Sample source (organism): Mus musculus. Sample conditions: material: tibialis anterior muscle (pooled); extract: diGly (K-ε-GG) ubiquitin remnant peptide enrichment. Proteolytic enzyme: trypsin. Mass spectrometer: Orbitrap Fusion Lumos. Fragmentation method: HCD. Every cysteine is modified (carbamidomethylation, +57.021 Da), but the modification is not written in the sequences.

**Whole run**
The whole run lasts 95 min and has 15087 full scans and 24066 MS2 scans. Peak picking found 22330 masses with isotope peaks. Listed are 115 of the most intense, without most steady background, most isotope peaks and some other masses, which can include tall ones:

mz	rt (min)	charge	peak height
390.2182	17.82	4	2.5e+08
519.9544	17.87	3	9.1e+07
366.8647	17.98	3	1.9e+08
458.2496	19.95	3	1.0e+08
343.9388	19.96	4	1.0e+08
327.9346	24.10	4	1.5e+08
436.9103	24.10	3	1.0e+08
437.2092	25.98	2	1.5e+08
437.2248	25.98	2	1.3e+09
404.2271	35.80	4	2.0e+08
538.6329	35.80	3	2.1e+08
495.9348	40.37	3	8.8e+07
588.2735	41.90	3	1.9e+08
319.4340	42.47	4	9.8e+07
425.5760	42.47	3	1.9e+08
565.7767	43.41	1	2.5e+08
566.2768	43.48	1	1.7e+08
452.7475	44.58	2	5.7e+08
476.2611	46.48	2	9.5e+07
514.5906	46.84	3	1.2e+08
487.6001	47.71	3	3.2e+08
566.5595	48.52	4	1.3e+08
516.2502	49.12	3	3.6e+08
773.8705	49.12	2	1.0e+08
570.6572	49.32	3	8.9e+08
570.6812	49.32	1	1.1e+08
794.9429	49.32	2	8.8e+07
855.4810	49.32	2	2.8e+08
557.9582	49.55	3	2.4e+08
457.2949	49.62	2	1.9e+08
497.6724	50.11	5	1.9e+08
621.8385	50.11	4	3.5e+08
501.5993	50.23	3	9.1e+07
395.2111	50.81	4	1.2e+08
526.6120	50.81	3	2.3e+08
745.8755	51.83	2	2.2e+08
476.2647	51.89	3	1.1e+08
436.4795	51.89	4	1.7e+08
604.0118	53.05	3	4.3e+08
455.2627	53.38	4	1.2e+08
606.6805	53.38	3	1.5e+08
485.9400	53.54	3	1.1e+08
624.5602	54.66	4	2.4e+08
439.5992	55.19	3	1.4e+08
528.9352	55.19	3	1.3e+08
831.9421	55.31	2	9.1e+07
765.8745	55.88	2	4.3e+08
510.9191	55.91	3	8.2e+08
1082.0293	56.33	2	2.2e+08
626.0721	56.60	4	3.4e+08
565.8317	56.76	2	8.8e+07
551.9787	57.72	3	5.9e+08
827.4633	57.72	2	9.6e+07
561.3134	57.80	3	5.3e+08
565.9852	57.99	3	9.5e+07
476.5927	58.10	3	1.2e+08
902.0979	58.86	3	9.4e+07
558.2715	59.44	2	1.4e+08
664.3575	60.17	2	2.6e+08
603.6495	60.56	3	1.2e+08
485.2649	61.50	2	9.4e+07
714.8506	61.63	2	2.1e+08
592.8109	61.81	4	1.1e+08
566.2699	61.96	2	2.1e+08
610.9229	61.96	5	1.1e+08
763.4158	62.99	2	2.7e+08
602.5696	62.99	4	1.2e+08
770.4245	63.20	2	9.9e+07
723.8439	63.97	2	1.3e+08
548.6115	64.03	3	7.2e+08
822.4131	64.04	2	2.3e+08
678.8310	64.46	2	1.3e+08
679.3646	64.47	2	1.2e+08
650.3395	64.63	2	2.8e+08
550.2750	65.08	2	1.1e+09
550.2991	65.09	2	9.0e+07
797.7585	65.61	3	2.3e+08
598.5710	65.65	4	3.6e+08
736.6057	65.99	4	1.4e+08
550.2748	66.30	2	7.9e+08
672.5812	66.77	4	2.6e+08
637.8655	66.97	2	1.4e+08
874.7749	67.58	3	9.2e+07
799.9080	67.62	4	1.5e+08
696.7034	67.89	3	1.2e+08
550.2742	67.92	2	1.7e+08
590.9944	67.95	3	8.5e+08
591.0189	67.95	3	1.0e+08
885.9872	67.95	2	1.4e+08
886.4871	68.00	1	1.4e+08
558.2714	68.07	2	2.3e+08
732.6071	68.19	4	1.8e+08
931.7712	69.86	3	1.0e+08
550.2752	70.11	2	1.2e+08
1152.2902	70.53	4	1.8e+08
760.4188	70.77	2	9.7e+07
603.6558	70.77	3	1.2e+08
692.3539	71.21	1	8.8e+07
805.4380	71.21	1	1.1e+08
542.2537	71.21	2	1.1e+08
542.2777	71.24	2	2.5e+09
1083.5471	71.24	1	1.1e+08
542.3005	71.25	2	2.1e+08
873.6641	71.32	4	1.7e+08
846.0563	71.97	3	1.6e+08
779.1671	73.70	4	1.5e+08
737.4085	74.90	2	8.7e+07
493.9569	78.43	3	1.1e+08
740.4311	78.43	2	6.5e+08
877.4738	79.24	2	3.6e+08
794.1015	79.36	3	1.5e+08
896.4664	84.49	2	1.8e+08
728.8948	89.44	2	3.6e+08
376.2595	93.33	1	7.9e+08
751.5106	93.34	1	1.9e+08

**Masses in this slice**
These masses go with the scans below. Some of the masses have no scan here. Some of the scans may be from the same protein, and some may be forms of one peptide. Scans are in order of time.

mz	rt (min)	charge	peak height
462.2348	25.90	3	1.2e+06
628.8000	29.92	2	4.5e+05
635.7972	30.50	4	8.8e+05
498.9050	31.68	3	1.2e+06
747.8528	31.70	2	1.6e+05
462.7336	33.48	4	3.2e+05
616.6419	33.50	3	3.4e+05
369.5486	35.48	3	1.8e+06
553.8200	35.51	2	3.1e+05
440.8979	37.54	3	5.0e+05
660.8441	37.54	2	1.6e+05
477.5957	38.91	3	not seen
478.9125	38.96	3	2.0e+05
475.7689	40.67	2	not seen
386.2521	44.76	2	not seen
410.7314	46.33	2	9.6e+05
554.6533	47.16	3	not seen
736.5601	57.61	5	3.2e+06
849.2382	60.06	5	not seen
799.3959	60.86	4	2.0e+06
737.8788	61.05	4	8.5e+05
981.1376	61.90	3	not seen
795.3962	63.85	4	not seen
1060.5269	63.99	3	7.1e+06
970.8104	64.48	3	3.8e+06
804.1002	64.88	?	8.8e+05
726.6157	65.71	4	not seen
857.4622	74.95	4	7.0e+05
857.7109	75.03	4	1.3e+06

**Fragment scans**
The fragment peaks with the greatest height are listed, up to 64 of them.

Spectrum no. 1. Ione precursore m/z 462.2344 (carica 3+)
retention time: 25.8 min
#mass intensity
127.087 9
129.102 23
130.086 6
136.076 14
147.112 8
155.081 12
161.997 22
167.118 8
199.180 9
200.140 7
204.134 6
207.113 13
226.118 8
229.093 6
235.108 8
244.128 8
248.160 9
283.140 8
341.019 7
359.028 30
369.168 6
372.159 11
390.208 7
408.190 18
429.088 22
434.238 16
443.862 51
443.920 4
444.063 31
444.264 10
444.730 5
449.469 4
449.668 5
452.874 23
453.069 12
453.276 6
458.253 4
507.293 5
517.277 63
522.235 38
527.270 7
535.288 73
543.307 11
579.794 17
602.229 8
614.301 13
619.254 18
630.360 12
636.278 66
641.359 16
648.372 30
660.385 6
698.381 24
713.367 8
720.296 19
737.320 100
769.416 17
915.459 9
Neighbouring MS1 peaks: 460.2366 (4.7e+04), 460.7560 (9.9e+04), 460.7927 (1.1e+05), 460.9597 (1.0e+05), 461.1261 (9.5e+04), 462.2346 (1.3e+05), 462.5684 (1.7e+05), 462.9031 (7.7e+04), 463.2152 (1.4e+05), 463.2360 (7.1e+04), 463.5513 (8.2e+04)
Peptide: KAYATITNNCTK
How sure: confident
Explained peaks:
147.112,y1
248.160,y2
408.190,y3
522.235,y4
636.278,y5
737.320,y6
369.168,y6++
200.140,b2
434.238,b4
535.288,b5
648.372,b6
129.102,y1-H2O
130.086,y1-NH3
619.254,y5-NH3
720.296,y6-NH3
517.277,b5-H2O
630.360,b6-H2O
507.293,a5
207.113,internal AY-CO
229.093,internal NN
235.108,internal AY
136.076,imm. Y

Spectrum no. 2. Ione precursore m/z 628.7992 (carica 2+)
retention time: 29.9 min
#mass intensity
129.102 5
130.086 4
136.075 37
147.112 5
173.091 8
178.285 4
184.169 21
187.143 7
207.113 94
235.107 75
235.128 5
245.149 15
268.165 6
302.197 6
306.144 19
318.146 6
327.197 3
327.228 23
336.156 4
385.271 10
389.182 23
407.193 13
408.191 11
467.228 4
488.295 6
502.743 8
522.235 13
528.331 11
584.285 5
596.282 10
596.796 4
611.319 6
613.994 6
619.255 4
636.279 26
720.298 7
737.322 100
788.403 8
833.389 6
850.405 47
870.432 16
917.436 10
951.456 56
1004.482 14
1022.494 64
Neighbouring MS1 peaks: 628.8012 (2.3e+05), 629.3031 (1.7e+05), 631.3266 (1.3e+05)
Relative to scan 1, the neutral mass is about 128.10 Da lighter. Shared peaks include scan 1's y1, y3, y4, y5 and y6. Moved by the same mass: that scan's b4 to 306.144 (b3 here), b5 to 407.193 (b4 here).
Peptide: AYATITNNCTK
How sure: confident
Explained peaks:
147.112,y1
408.191,y3
522.235,y4
636.279,y5
737.322,y6
850.405,y7
951.456,y8
1022.494,y9
235.107,b2
306.144,b3
407.193,b4
129.102,y1-H2O
130.086,y1-NH3
619.255,y5-NH3
720.298,y6-NH3
833.389,y7-NH3
467.228,y8-H2O++
1004.482,y9-H2O
502.743,y9-H2O++
389.182,b4-H2O
207.113,a2
173.091,internal AT
318.146,internal YAT-H2O
336.156,internal YAT
136.075,imm. Y

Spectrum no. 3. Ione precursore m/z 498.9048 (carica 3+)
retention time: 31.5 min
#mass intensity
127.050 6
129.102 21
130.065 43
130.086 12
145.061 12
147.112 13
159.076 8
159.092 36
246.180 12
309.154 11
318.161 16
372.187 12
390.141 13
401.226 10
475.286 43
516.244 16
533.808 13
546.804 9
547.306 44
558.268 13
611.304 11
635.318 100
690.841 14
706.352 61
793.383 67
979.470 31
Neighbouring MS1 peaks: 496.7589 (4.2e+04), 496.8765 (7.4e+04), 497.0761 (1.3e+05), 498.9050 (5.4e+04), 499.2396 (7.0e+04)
Peptide: GSEK[GG]WSACTQVK
How sure: confident
Explained peaks:
147.112,y1
246.180,y2
475.286,y4
635.318,y5
318.161,y5++
706.352,y6
793.383,y7
979.470,y8
611.304,y9++
145.061,b2
516.244,b4
129.102,y1-H2O
130.086,y1-NH3
309.154,y5-H2O++
127.050,b2-H2O
159.076,internal SA
372.187,internal EK[GG]
390.141,internal CTQ
558.268,internal EK[GG]W
159.092,imm. W

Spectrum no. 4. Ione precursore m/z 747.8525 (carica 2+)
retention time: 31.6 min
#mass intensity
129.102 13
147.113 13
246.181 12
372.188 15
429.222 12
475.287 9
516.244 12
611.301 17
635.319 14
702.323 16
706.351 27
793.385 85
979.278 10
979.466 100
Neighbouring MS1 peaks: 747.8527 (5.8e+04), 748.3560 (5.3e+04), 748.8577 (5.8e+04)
Same neutral mass as scan 3, in a different charge state and at about the same time. The peaks in common include scan 3's y1, y2, y4, y5, y6, y7, y8 and y9++.
Peptide: GSEK[GG]WSACTQVK
How sure: confident
Explained peaks:
147.113,y1
246.181,y2
475.287,y4
635.319,y5
706.351,y6
793.385,y7
979.466,y8
611.301,y9++
516.244,b4
702.323,b5
129.102,y1-H2O
372.188,internal EK[GG]
429.222,internal K[GG]W

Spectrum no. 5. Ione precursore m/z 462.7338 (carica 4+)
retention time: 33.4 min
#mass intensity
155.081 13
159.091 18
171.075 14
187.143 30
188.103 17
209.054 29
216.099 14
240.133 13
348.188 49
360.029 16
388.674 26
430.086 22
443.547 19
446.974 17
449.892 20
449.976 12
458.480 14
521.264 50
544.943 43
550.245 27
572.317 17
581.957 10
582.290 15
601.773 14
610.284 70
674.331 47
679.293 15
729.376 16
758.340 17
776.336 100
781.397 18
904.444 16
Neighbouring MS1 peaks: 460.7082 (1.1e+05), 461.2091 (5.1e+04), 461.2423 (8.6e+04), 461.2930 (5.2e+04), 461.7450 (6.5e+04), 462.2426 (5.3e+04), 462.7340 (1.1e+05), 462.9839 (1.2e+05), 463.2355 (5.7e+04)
Peptide: NTATIKWEKPESDGGSK
How sure: confident
Explained peaks:
348.188,y4
550.245,y6
679.293,y7
776.336,y8
388.674,y8++
904.444,y9
610.284,y11++
674.331,y12++
449.892,y12+++
781.397,y14++
521.264,y14+++
544.943,y15+++
216.099,b2
758.340,y8-H2O
601.773,y11-NH3++
188.103,a2
458.480,p-NH3++++
572.317,internal KWEK
159.091,imm. W

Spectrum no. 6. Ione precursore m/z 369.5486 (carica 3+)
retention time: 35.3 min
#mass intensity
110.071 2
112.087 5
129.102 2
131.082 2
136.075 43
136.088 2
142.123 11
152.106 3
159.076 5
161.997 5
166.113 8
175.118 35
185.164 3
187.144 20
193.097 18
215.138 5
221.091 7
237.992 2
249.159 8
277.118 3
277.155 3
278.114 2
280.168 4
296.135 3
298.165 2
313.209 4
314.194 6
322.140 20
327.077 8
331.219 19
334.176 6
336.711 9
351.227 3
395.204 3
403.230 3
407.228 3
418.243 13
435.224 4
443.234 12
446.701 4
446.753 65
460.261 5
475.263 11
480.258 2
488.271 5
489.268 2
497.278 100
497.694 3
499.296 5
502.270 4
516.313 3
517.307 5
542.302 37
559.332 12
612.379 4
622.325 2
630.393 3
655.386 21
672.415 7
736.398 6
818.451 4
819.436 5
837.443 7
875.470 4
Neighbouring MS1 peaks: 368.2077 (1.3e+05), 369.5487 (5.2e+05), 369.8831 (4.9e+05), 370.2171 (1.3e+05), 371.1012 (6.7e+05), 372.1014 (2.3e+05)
Peptide: ITGYIVERR
How sure: confident
Explained peaks:
175.118,y1
331.219,y2
166.113,y2++
460.261,y3
559.332,y4
280.168,y4++
672.415,y5
336.711,y5++
418.243,y6++
446.753,y7++
497.278,y8++
215.138,b2
435.224,b4
313.209,y2-H2O
314.194,y2-NH3
443.234,y3-NH3
542.302,y4-NH3
655.386,y5-NH3
818.451,y6-NH3
875.470,y7-NH3
488.271,y8-H2O++
187.144,a2
407.228,a4
131.082,internal TG-CO
159.076,internal TG
193.097,internal GY-CO
221.091,internal GY
249.159,internal YI-CO
277.155,internal YI
322.140,internal TGY
334.176,internal GYI
112.087,imm. R-NH3
136.075,imm. Y

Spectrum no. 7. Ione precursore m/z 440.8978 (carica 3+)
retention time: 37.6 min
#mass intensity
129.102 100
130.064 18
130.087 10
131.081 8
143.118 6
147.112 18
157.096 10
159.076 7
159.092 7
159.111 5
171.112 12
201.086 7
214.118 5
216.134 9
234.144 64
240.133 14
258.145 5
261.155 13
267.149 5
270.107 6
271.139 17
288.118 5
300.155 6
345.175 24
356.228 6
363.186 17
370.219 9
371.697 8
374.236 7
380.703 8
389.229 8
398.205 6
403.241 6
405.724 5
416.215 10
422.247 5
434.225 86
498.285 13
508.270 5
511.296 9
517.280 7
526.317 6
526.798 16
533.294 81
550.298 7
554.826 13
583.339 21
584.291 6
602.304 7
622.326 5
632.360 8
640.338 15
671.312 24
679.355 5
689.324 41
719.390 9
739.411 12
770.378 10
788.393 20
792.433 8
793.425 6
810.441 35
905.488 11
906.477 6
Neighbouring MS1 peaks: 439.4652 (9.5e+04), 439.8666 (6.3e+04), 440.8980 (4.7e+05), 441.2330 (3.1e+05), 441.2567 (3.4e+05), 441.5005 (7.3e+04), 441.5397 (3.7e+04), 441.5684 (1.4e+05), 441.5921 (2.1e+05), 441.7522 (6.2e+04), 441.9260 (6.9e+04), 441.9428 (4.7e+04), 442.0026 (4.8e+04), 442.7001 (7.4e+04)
Peptide: GTEKWSVVAESK
How sure: confident
Explained peaks:
147.112,y1
234.144,y2
363.186,y3
434.225,y4
533.294,y5
267.149,y5++
632.360,y6
719.390,y7
517.280,y9++
159.076,b2
288.118,b3
416.215,b4
689.324,b6
788.393,b7
129.102,y1-H2O
130.087,y1-NH3
216.134,y2-H2O
345.175,y3-H2O
258.145,y5-H2O++
270.107,b3-H2O
398.205,b4-H2O
671.312,b6-H2O
770.378,b7-H2O
131.081,a2
143.118,internal VA-CO
171.112,internal VA
201.086,internal AE
300.155,internal VAE
159.092,imm. W

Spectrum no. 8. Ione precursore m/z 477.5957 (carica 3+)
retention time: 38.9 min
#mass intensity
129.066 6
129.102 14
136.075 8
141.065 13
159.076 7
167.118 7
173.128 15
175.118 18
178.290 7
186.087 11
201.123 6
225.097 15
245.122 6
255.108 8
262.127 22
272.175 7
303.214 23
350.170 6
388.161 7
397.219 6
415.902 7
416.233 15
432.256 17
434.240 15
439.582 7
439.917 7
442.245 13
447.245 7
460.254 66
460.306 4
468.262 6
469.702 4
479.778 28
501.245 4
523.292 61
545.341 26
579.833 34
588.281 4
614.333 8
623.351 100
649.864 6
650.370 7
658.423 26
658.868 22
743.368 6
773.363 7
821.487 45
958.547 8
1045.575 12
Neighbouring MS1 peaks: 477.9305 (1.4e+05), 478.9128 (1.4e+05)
Peptide: GGASISHYIIEKR
How sure: confident
Explained peaks:
175.118,y1
303.214,y2
432.256,y3
545.341,y4
658.423,y5
821.487,y6
958.547,y7
479.778,y7++
1045.575,y8
523.292,y8++
579.833,y9++
623.351,y10++
415.902,y10+++
658.868,y11++
439.582,y11+++
186.087,b3
773.363,b8
649.864,y11-H2O++
255.108,b4-H2O
129.066,internal GA
141.065,internal AS-H2O
159.076,internal AS
173.128,internal SI-CO
201.123,internal SI
225.097,internal SH
388.161,internal SHY
501.245,internal ISHY
136.075,imm. Y
439.917,y11+++ isotope
650.370,y11-H2O++ isotope

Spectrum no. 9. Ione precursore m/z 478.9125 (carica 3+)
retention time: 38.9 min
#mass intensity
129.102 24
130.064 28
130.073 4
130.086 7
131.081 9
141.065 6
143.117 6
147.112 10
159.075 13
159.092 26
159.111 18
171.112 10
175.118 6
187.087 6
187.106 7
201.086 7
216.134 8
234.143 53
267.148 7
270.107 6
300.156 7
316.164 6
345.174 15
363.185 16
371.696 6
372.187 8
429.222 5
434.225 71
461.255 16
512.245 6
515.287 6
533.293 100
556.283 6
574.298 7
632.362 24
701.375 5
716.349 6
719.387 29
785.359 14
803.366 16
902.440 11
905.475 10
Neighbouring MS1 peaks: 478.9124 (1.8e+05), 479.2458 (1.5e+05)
Compared with scan 7, the neutral mass is about 114.04 Da heavier. Shared peaks include scan 7's y1, y2, y3, y4, y5, y5++, y6 and y7. Shifted by that mass, divided by the ion's charge: scan 7's b6 to 803.366, b7 to 902.440, y9++ to 574.298.
Peptide: GTEK[GG]WSVVAESK
How sure: confident
Explained peaks:
147.112,y1
234.143,y2
363.185,y3
434.225,y4
533.293,y5
267.148,y5++
632.362,y6
719.387,y7
905.475,y8
574.298,y9++
159.075,b2
716.349,b5
803.366,b6
902.440,b7
129.102,y1-H2O
130.086,y1-NH3
216.134,y2-H2O
345.174,y3-H2O
515.287,y5-H2O
701.375,y7-H2O
141.065,b2-H2O
270.107,b3-H2O
512.245,b4-H2O
785.359,b6-H2O
131.081,a2
143.117,internal VA-CO
159.111,internal SV-CO
171.112,internal VA
187.106,internal SV
201.086,internal AE
300.156,internal VAE
372.187,internal EK[GG]
429.222,internal K[GG]W
159.092,imm. W

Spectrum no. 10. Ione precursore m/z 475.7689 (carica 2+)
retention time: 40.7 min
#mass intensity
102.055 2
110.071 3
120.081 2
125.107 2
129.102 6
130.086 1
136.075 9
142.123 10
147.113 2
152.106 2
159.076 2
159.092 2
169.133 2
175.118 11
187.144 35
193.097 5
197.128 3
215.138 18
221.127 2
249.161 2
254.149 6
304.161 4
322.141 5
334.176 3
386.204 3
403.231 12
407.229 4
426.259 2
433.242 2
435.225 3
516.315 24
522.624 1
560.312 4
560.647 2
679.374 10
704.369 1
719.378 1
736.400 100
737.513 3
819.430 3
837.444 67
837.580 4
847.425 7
Against scan 6, this peptide measures about 156.10 Da lighter. The peaks in common include scan 6's b2, b4 and y1. Moved by the same mass: that scan's y3 to 304.161 (y2 here), y4 to 403.231 (y3 here), y5 to 516.315 (y4 here).
Peptide: ITGYIVER
How sure: confident
Explained peaks:
175.118,y1
304.161,y2
403.231,y3
516.315,y4
679.374,y5
736.400,y6
837.444,y7
215.138,b2
435.225,b4
386.204,y3-NH3
719.378,y6-NH3
819.430,y7-H2O
197.128,b2-H2O
254.149,b3-H2O
187.144,a2
407.229,a4
159.076,internal TG
322.141,internal TGY
334.176,internal GYI
433.242,internal GYIV
102.055,imm. E
136.075,imm. Y

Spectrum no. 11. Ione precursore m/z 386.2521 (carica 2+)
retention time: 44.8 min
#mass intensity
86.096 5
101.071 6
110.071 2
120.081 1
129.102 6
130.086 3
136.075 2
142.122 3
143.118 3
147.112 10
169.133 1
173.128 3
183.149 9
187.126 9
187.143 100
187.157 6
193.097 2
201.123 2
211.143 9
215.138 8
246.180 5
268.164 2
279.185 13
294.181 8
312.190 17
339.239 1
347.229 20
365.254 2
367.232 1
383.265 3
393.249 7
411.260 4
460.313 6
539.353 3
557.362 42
Peptide: TIPITVK
How sure: confident
Explained peaks:
147.112,y1
246.180,y2
347.229,y3
460.313,y4
557.362,y5
279.185,y5++
215.138,b2
312.190,b3
129.102,y1-H2O
130.086,y1-NH3
539.353,y5-H2O
294.181,b3-H2O
187.143,a2
173.128,internal TV-CO
183.149,internal IP-CO
201.123,internal TV
211.143,internal IP
411.260,internal PITV
86.096,imm. L/I

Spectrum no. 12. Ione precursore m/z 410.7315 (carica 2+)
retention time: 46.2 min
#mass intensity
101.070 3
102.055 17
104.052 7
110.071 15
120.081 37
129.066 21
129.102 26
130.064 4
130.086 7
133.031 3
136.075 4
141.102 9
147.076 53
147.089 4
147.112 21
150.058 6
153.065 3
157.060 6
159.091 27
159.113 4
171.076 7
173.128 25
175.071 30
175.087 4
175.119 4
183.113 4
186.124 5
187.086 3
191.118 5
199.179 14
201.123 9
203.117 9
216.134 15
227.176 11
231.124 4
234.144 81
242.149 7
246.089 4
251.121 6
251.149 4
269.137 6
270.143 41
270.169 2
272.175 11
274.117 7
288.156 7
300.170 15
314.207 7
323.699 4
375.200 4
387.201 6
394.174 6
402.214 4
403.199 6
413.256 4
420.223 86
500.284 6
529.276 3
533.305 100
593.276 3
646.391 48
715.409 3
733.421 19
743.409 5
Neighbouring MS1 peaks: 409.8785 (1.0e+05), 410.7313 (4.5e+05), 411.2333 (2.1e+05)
Peptide: SSILWSK
How sure: confident
Explained peaks:
147.112,y1
234.144,y2
420.223,y3
533.305,y4
646.391,y5
323.699,y5++
733.421,y6
175.071,b2
288.156,b3
129.102,y1-H2O
130.086,y1-NH3
216.134,y2-H2O
403.199,y3-NH3
715.409,y6-H2O
157.060,b2-H2O
270.143,b3-H2O
147.076,a2
402.214,p-NH3++
173.128,internal SI-CO
183.113,internal SI-H2O
199.179,internal IL-CO
201.123,internal SI
227.176,internal IL
272.175,internal LW-CO
274.117,internal WS
300.170,internal LW
314.207,internal SIL
387.201,internal LWS
413.256,internal ILW
500.284,internal SILW
159.091,imm. W

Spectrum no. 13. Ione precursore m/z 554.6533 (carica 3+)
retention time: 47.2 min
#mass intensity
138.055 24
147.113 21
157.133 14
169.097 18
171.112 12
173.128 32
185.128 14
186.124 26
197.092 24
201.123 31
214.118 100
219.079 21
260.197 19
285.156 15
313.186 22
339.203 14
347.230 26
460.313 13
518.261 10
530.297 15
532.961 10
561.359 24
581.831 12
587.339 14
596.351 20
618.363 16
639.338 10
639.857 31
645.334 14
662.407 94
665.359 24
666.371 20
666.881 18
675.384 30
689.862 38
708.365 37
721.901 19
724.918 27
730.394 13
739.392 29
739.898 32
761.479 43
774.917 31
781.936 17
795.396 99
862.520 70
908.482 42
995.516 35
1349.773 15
Peptide: VNVASSK[GG]TVTTLSIK
How sure: confident
Explained peaks:
147.113,y1
260.197,y2
347.230,y3
460.313,y4
561.359,y5
662.407,y6
761.479,y7
862.520,y8
596.351,y10++
639.857,y11++
1349.773,y12
675.384,y12++
724.918,y13++
781.936,y14++
214.118,b2
313.186,b3
587.339,y10-H2O++
666.371,y12-H2O++
197.092,b2-NH3
186.124,a2
171.112,internal VA
173.128,internal TV-CO
201.123,internal TV
285.156,internal NVA

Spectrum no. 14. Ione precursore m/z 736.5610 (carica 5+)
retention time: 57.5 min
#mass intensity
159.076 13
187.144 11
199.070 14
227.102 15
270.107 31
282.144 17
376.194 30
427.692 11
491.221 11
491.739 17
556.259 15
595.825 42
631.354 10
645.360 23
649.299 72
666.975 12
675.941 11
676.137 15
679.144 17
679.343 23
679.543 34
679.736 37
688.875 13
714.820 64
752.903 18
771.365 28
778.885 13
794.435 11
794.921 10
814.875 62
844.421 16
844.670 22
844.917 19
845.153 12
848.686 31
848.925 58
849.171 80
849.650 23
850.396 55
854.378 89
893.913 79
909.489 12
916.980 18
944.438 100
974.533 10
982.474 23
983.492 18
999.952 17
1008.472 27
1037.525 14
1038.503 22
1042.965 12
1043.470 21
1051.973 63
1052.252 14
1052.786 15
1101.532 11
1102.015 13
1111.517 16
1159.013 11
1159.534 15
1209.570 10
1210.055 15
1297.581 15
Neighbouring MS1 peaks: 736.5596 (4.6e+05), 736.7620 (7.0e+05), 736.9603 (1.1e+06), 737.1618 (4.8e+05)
Peptide: ASEPPSPPGKVTLTDVSQTSASLMWEKPEHDGGSR
How sure: confident
Explained peaks:
376.194,y4
491.221,y5
854.378,y8
427.692,y8++
982.474,y9
491.739,y9++
1111.517,y10
556.259,y10++
1297.581,y11
649.299,y11++
714.820,y12++
771.365,y13++
814.875,y14++
850.396,y15++
893.913,y16++
944.438,y17++
1008.472,y18++
1051.973,y19++
1101.532,y20++
1159.013,y21++
1209.570,y22++
1037.525,y29+++
159.076,b2
631.354,b13++
999.952,y18-NH3++
1042.965,y19-H2O++
1043.470,y19-NH3++
270.107,b3-H2O
227.102,internal EP
282.144,internal PPS

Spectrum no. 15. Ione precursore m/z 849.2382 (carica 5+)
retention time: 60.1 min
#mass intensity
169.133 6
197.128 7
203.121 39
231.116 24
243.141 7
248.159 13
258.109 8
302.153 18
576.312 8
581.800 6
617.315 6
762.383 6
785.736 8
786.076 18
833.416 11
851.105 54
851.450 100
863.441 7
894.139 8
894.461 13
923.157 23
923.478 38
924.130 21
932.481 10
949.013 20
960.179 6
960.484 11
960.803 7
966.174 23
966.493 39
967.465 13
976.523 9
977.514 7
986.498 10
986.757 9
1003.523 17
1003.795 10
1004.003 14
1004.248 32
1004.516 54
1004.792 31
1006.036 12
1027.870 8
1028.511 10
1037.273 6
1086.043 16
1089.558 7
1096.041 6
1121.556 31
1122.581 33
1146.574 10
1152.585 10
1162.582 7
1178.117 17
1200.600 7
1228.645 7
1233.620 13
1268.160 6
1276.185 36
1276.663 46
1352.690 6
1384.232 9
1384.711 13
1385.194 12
Peptide: VMAVNKYGIGEALESEPVIACNPYKRPGPPSTPEASAITK
How sure: fairly confident
Explained peaks:
248.159,y2
1004.516,y10
1352.690,y14
949.013,y18++
1006.036,y19++
1086.043,y20++
1121.556,y21++
1178.117,y22++
785.736,y22+++
1276.185,y24++
851.105,y24+++
894.139,y25+++
1384.232,y26++
923.157,y26+++
966.174,y27+++
1089.558,y31+++
1200.600,y34+++
231.116,b2
302.153,b3
863.441,b8
976.523,b9
1162.582,b11
581.800,b11++
1233.620,b12
617.315,b12++
986.498,y10-H2O
203.121,a2
169.133,internal PV-CO
197.128,internal PV
258.109,internal GEA
786.076,y22+++ isotope

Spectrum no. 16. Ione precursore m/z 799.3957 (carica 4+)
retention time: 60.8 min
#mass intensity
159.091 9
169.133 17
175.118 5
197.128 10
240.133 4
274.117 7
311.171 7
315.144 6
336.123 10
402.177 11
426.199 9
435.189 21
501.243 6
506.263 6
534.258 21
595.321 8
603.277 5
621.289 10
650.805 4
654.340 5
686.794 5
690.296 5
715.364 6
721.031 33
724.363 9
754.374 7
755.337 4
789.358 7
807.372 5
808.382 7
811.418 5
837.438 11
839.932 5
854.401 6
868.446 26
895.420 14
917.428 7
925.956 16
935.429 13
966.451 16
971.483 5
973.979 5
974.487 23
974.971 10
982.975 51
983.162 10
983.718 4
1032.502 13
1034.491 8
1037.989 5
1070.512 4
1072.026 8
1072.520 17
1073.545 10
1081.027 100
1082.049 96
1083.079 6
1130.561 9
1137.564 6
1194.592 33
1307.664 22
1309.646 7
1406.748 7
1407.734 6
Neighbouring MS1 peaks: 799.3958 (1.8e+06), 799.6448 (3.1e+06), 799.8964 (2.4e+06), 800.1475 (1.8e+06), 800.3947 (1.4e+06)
Peptide: STM[Oxidation]VVSWQVPVNDGGSQVIGYHLEYKER
How sure: confident
Explained peaks:
175.118,y1
595.321,y4
724.363,y5
837.438,y6
974.487,y7
1137.564,y8
1194.592,y9
1307.664,y10
654.340,y10++
1406.748,y11
811.418,y13++
839.932,y14++
868.446,y15++
925.956,y16++
982.975,y17++
1032.502,y18++
1081.027,y19++
721.031,y19+++
1130.561,y20++
336.123,b3
435.189,b4
534.258,b5
621.289,b6
807.372,b7
935.429,b8
1034.491,b9
973.979,y17-H2O++
1072.026,y19-H2O++
1072.520,y19-NH3++
603.277,b6-H2O
789.358,b7-H2O
917.428,b8-H2O
506.263,a5
169.133,internal VP-CO
197.128,internal VP
274.117,internal SW
311.171,internal PVN
315.144,internal WQ
402.177,internal SWQ
426.199,internal PVND
501.243,internal VSWQ
159.091,imm. W

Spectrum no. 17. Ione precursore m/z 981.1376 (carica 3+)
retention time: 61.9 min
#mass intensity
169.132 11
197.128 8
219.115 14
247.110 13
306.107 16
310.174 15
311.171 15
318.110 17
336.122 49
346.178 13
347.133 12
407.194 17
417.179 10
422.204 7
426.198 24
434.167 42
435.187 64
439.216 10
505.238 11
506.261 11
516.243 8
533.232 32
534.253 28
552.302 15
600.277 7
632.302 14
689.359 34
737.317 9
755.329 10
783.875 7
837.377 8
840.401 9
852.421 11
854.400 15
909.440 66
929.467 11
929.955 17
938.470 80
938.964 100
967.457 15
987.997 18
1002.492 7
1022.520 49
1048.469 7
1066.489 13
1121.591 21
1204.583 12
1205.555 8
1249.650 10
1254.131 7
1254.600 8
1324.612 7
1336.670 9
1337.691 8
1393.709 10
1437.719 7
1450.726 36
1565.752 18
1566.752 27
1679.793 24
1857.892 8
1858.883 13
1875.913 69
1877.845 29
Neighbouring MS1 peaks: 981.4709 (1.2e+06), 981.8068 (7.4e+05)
Relative to scan 16, this peptide measures about 253.16 Da lighter. The peaks in common include that scan's b3, b4 and b5.
Peptide: STM[Oxidation]VVSW[Dioxidation]QVPVNDGGSQVIGYHLEYK
How sure: fairly confident
Explained peaks:
310.174,y2
439.216,y3
552.302,y4
689.359,y5
852.421,y6
909.440,y7
1022.520,y8
1121.591,y9
1249.650,y10
1336.670,y11
1393.709,y12
1450.726,y13
1565.752,y14
1679.793,y15
840.401,y15++
1875.913,y17
938.470,y17++
987.997,y18++
1204.583,y21++
336.122,b3
435.187,b4
534.253,b5
1066.489,b9
1857.892,y17-H2O
1858.883,y17-NH3
929.467,y17-H2O++
929.955,y17-NH3++
318.110,b3-H2O
417.179,b4-H2O
516.243,b5-H2O
1048.469,b9-H2O
407.194,a4
506.261,a5
169.132,internal VP-CO
197.128,internal VP
219.115,internal M[Oxidation]V-CO
247.110,internal M[Oxidation]V
306.107,internal SW[Dioxidation]
311.171,internal PVN
346.178,internal M[Oxidation]VV
347.133,internal W[Dioxidation]Q
426.198,internal PVND
434.167,internal SW[Dioxidation]Q
533.232,internal VSW[Dioxidation]Q
938.964,y17++ isotope
1566.752,y14 isotope

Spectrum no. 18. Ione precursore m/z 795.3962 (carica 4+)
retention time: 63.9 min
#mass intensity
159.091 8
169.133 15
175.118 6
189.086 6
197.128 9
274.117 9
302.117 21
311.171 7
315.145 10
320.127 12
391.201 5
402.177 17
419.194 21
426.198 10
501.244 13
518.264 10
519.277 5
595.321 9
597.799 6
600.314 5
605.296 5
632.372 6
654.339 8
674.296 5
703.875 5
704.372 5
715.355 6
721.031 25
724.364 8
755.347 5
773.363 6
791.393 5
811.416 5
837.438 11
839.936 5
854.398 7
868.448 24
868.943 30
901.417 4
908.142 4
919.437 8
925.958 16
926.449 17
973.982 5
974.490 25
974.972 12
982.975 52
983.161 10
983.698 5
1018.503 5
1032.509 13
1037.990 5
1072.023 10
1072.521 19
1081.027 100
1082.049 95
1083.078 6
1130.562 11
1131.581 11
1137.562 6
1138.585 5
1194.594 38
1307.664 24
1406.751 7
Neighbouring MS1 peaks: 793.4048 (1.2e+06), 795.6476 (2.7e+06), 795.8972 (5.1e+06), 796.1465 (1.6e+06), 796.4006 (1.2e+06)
Against scan 16, the neutral mass is about 16.00 Da lighter. The peaks in common include that scan's y14++, y15++, y16++, y17++, y18++, y19++, y19+++ and y20++. Shifted by that mass: that scan's b3 to 320.127, b4 to 419.194, b5 to 518.264, b6 to 605.296, b8 to 919.437.
Peptide: STMVVSWQVPVNDGGSQVIGYHLEYKER
How sure: confident
Explained peaks:
175.118,y1
595.321,y4
724.364,y5
837.438,y6
974.490,y7
1137.562,y8
1194.594,y9
597.799,y9++
1307.664,y10
654.339,y10++
1406.751,y11
703.875,y11++
811.416,y13++
839.936,y14++
868.448,y15++
925.958,y16++
982.975,y17++
1032.509,y18++
1081.027,y19++
721.031,y19+++
1130.562,y20++
189.086,b2
320.127,b3
419.194,b4
518.264,b5
605.296,b6
919.437,b8
1018.503,b9
973.982,y17-H2O++
1072.023,y19-H2O++
1072.521,y19-NH3++
302.117,b3-H2O
773.363,b7-H2O
901.417,b8-H2O
391.201,a4
169.133,internal VP-CO
197.128,internal VP
274.117,internal SW
311.171,internal PVN
315.145,internal WQ
402.177,internal SWQ
426.198,internal PVND
501.244,internal VSWQ
159.091,imm. W
704.372,y11++ isotope
868.943,y15++ isotope

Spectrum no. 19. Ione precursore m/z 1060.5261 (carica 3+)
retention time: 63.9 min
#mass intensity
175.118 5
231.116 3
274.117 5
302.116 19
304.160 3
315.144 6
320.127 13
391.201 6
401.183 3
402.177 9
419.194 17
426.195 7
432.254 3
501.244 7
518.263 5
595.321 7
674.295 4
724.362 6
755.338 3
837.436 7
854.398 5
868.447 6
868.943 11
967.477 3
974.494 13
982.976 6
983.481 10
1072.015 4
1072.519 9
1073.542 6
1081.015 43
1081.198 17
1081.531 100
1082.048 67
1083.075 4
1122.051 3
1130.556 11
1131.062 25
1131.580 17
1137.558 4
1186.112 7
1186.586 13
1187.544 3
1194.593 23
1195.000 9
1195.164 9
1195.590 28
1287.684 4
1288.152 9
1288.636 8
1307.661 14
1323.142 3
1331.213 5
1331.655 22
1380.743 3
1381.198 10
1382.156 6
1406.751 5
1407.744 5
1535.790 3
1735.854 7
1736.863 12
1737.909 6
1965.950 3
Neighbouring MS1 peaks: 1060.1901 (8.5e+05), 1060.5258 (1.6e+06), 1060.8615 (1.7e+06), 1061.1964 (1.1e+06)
Against scan 18, the neutral mass is about 1.00 Da heavier. Shared peaks include scan 18's y4, y5, y6, y7, y8, y9, y10 and y11. Moved by the same mass, divided by the ion's charge: that scan's y15++ to 868.943, y17++ to 983.481, y19++ to 1081.531, y20++ to 1131.062.
Peptide: STMVVSWQVPVNDGGSQ[Deamidated]VIGYHLEYKER
How sure: fairly confident
Explained peaks:
175.118,y1
304.160,y2
432.254,y3
595.321,y4
724.362,y5
837.436,y6
974.494,y7
1137.558,y8
1194.593,y9
1307.661,y10
1406.751,y11
1535.790,y12
1736.863,y15
868.943,y15++
1965.950,y17
983.481,y17++
1081.531,y19++
1131.062,y20++
1288.152,y22++
1331.655,y23++
1381.198,y24++
320.127,b3
419.194,b4
518.263,b5
1072.519,y19-H2O++
1122.051,y20-H2O++
1186.586,y21-NH3++
1323.142,y23-NH3++
302.116,b3-H2O
401.183,b4-H2O
391.201,a4
231.116,internal MV
274.117,internal SW
315.144,internal WQ
402.177,internal SWQ
426.195,internal PVND
501.244,internal VSWQ
1195.590,y9 isotope
1407.744,y11 isotope

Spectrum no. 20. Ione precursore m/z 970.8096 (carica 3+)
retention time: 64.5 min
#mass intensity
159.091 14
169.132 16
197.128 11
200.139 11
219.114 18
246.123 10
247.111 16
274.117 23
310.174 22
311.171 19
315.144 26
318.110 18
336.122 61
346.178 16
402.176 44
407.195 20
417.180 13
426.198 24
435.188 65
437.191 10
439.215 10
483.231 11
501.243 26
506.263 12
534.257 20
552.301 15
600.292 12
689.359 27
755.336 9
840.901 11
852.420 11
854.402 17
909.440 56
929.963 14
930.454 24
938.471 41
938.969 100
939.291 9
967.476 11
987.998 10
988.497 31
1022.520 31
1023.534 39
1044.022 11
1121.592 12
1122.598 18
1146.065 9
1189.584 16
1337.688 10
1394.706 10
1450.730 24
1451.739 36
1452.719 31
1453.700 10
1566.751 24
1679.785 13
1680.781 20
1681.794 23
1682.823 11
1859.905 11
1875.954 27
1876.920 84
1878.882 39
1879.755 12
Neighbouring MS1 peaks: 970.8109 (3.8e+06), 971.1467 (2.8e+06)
Peptide: STM[Oxidation]VVSWQVPVNDGGSQVIGYHLEYK isolated at M+1
How sure: tentative
Competing matches: STM[Oxidation]VVSWQVPVNDGGSQ[Deamidated]VIGYHLEYK - doubtful; STM[Oxidation]VVSWQVPVN[Deamidated]DGGSQVIGYHLEYK - doubtful
Explained peaks, taking the likeliest candidate:
310.174,y2
439.215,y3
552.301,y4
689.359,y5
852.420,y6
909.440,y7
1022.520,y8
1121.592,y9
1450.730,y13
1679.785,y15
938.471,y17++
987.998,y18++
336.122,b3
435.188,b4
534.257,b5
929.963,y17-NH3++
318.110,b3-H2O
417.180,b4-H2O
407.195,a4
506.263,a5
311.171,internal PVN
346.178,internal M[Oxidation]VV
402.176,internal SWQ
426.198,internal PVND
501.243,internal VSWQ
159.091,imm. W
938.969,y17++ isotope
988.497,y18++ isotope
1122.598,y9 isotope
1451.739,y13 isotope
1680.781,y15 isotope
1681.794,y15 2nd isotope

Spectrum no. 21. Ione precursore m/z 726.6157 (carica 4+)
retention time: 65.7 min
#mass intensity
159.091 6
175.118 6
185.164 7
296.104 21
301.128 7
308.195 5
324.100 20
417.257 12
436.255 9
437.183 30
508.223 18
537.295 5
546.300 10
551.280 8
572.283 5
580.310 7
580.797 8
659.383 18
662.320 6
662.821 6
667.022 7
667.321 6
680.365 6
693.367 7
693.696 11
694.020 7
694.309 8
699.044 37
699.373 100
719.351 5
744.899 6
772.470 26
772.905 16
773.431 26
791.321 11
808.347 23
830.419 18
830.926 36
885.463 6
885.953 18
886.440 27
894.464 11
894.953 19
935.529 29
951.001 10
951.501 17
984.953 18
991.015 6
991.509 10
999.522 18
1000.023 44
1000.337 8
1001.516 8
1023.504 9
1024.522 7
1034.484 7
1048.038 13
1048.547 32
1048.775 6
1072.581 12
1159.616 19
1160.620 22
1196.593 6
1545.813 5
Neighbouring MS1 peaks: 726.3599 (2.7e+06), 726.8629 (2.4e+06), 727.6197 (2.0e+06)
Peptide: CYLAWNPPLQDGGASISHYIIEK[GG]R isolated at M+1
How sure: confident
Explained peaks:
175.118,y1
417.257,y2
546.300,y3
659.383,y4
772.470,y5
935.529,y6
1072.581,y7
1159.616,y8
580.310,y8++
680.365,y10++
772.905,y13++
830.419,y14++
894.464,y15++
951.001,y16++
999.522,y17++
1048.038,y18++
699.044,y18+++
324.100,b2
437.183,b3
508.223,b4
694.309,b5
808.347,b6
885.463,y15-H2O++
885.953,y15-NH3++
991.015,y17-NH3++
791.321,b6-NH3
296.104,a2
301.128,internal WN
308.195,internal PPL
436.255,internal PPLQ
551.280,internal PPLQD
159.091,imm. W
699.373,y18+++ isotope
830.926,y14++ isotope
951.501,y16++ isotope
991.509,y17-NH3++ isotope
1000.023,y17++ isotope
1048.547,y18++ isotope
1160.620,y8 isotope

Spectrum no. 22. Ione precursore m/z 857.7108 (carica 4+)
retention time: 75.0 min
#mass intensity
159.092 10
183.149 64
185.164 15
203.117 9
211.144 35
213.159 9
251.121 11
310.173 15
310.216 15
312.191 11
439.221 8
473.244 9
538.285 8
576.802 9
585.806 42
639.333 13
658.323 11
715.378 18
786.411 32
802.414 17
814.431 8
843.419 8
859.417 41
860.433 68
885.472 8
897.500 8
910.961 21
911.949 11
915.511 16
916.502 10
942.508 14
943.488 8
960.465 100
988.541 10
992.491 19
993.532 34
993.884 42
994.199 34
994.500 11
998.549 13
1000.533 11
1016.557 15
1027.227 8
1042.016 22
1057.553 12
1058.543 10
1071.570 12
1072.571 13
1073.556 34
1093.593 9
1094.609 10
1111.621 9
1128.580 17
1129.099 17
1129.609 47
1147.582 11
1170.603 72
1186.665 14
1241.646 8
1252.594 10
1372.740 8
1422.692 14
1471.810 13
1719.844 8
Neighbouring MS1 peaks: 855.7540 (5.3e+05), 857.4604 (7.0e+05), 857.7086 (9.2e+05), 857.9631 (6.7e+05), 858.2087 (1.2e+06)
Peptide: IVDSGKTTITIGWVKPLFDGGAPITGYTVEYK isolated at M+1
How sure: confident
Explained peaks:
310.173,y2
439.221,y3
538.285,y4
639.333,y5
859.417,y7
960.465,y8
1073.556,y9
1170.603,y10
585.806,y10++
1241.646,y11
213.159,b2
915.511,b9
1016.557,b10
1186.665,b12
1372.740,b13
1471.810,b14
1093.593,b21++
1129.099,b22++
576.802,y10-H2O++
897.500,b9-H2O
998.549,b10-H2O
1111.621,b11-H2O
185.164,a2
183.149,internal PL-CO
211.144,internal PL
312.191,internal PIT
159.092,imm. W
1129.609,b22++ isotope

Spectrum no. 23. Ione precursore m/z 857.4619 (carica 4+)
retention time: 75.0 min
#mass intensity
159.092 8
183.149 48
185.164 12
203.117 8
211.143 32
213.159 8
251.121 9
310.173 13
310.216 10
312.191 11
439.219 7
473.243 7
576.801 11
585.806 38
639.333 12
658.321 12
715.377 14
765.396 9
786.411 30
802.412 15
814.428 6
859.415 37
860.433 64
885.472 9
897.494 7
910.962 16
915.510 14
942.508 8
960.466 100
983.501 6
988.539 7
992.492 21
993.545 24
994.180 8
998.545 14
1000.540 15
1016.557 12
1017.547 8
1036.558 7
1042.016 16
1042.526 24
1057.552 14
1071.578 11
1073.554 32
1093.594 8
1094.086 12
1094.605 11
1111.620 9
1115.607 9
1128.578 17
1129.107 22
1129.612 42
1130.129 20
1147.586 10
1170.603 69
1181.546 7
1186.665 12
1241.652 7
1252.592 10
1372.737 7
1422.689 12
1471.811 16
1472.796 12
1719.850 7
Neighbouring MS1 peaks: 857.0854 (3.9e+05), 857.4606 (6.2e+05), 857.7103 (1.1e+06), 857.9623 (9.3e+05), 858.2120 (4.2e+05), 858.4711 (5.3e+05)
Peptide: IVDSGKTTITIGWVKPLFDGGAPITGYTVEYK
How sure: confident
Explained peaks:
310.173,y2
439.219,y3
639.333,y5
859.415,y7
960.466,y8
1073.554,y9
1170.603,y10
585.806,y10++
1241.652,y11
213.159,b2
915.510,b9
1016.557,b10
1186.665,b12
1372.737,b13
1471.811,b14
1036.558,b19++
1093.594,b21++
1129.107,b22++
576.801,y10-H2O++
897.494,b9-H2O
998.545,b10-H2O
1111.620,b11-H2O
185.164,a2
183.149,internal PL-CO
211.143,internal PL
312.191,internal PIT
159.092,imm. W
1094.086,b21++ isotope
1129.612,b22++ isotope

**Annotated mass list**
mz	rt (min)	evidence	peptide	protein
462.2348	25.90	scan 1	KAYATITNNCTK	Ttn
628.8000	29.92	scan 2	AYATITNNCTK	Ttn
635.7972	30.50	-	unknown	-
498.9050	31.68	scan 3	GSEK[GG]WSACTQVK	Ttn
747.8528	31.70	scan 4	GSEK[GG]WSACTQVK	Ttn
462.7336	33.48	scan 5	NTATIKWEKPESDGGSK	Ttn
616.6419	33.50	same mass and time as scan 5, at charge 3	NTATIKWEKPESDGGSK	Ttn
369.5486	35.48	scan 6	ITGYIVERR	Ttn
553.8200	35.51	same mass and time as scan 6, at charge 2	ITGYIVERR	Ttn
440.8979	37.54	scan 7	GTEKWSVVAESK	Ttn
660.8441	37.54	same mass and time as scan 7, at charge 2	GTEKWSVVAESK	Ttn
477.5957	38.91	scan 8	GGASISHYIIEKR	Ttn
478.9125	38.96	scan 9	GTEK[GG]WSVVAESK	Ttn
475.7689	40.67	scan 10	ITGYIVER	Ttn
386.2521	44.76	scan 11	TIPITVK	Ttn
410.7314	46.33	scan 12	SSILWSK	Ttn
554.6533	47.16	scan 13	VNVASSK[GG]TVTTLSIK	Ttn
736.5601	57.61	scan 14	ASEPPSPPGKVTLTDVSQTSASLMWEKPEHDGGSR	Ttn
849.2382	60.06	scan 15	VMAVNKYGIGEALESEPVIACNPYKRPGPPSTPEASAITK	Ttn
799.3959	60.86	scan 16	STM[Oxidation]VVSWQVPVNDGGSQVIGYHLEYKER	Ttn
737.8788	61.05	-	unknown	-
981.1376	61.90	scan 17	STM[Oxidation]VVSW[Dioxidation]QVPVNDGGSQVIGYHLEYK	Ttn
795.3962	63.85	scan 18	STMVVSWQVPVNDGGSQVIGYHLEYKER	Ttn
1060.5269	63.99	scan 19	STMVVSWQVPVNDGGSQ[Deamidated]VIGYHLEYKER	Ttn
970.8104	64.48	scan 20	STM[Oxidation]VVSWQVPVNDGGSQVIGYHLEYK isolated at M+1 (modification uncertain)	Ttn
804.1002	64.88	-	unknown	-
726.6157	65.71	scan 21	CYLAWNPPLQDGGASISHYIIEK[GG]R isolated at M+1	Ttn
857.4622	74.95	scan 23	IVDSGKTTITIGWVKPLFDGGAPITGYTVEYK	Ttn
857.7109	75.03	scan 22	IVDSGKTTITIGWVKPLFDGGAPITGYTVEYK isolated at M+1	Ttn

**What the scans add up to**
- Scans 1, 2, 3, 4, 5, 6, 7, 8, 9, 10, 11, 12, 13, 14, 15, 16, 17, 18, 19, 20, 21, 22 and 23: 17 peptides of Titin (Ttn, A2ASS6). These scans cover residues 25998-26032, 26044-26055, 26580-26586, 26608-26631, 26665-26704, 27032-27043, 27099-27115, 27127-27138, 27230-27244, 27390-27424, 27505-27513 and 27881-27912 of its 35213 residues.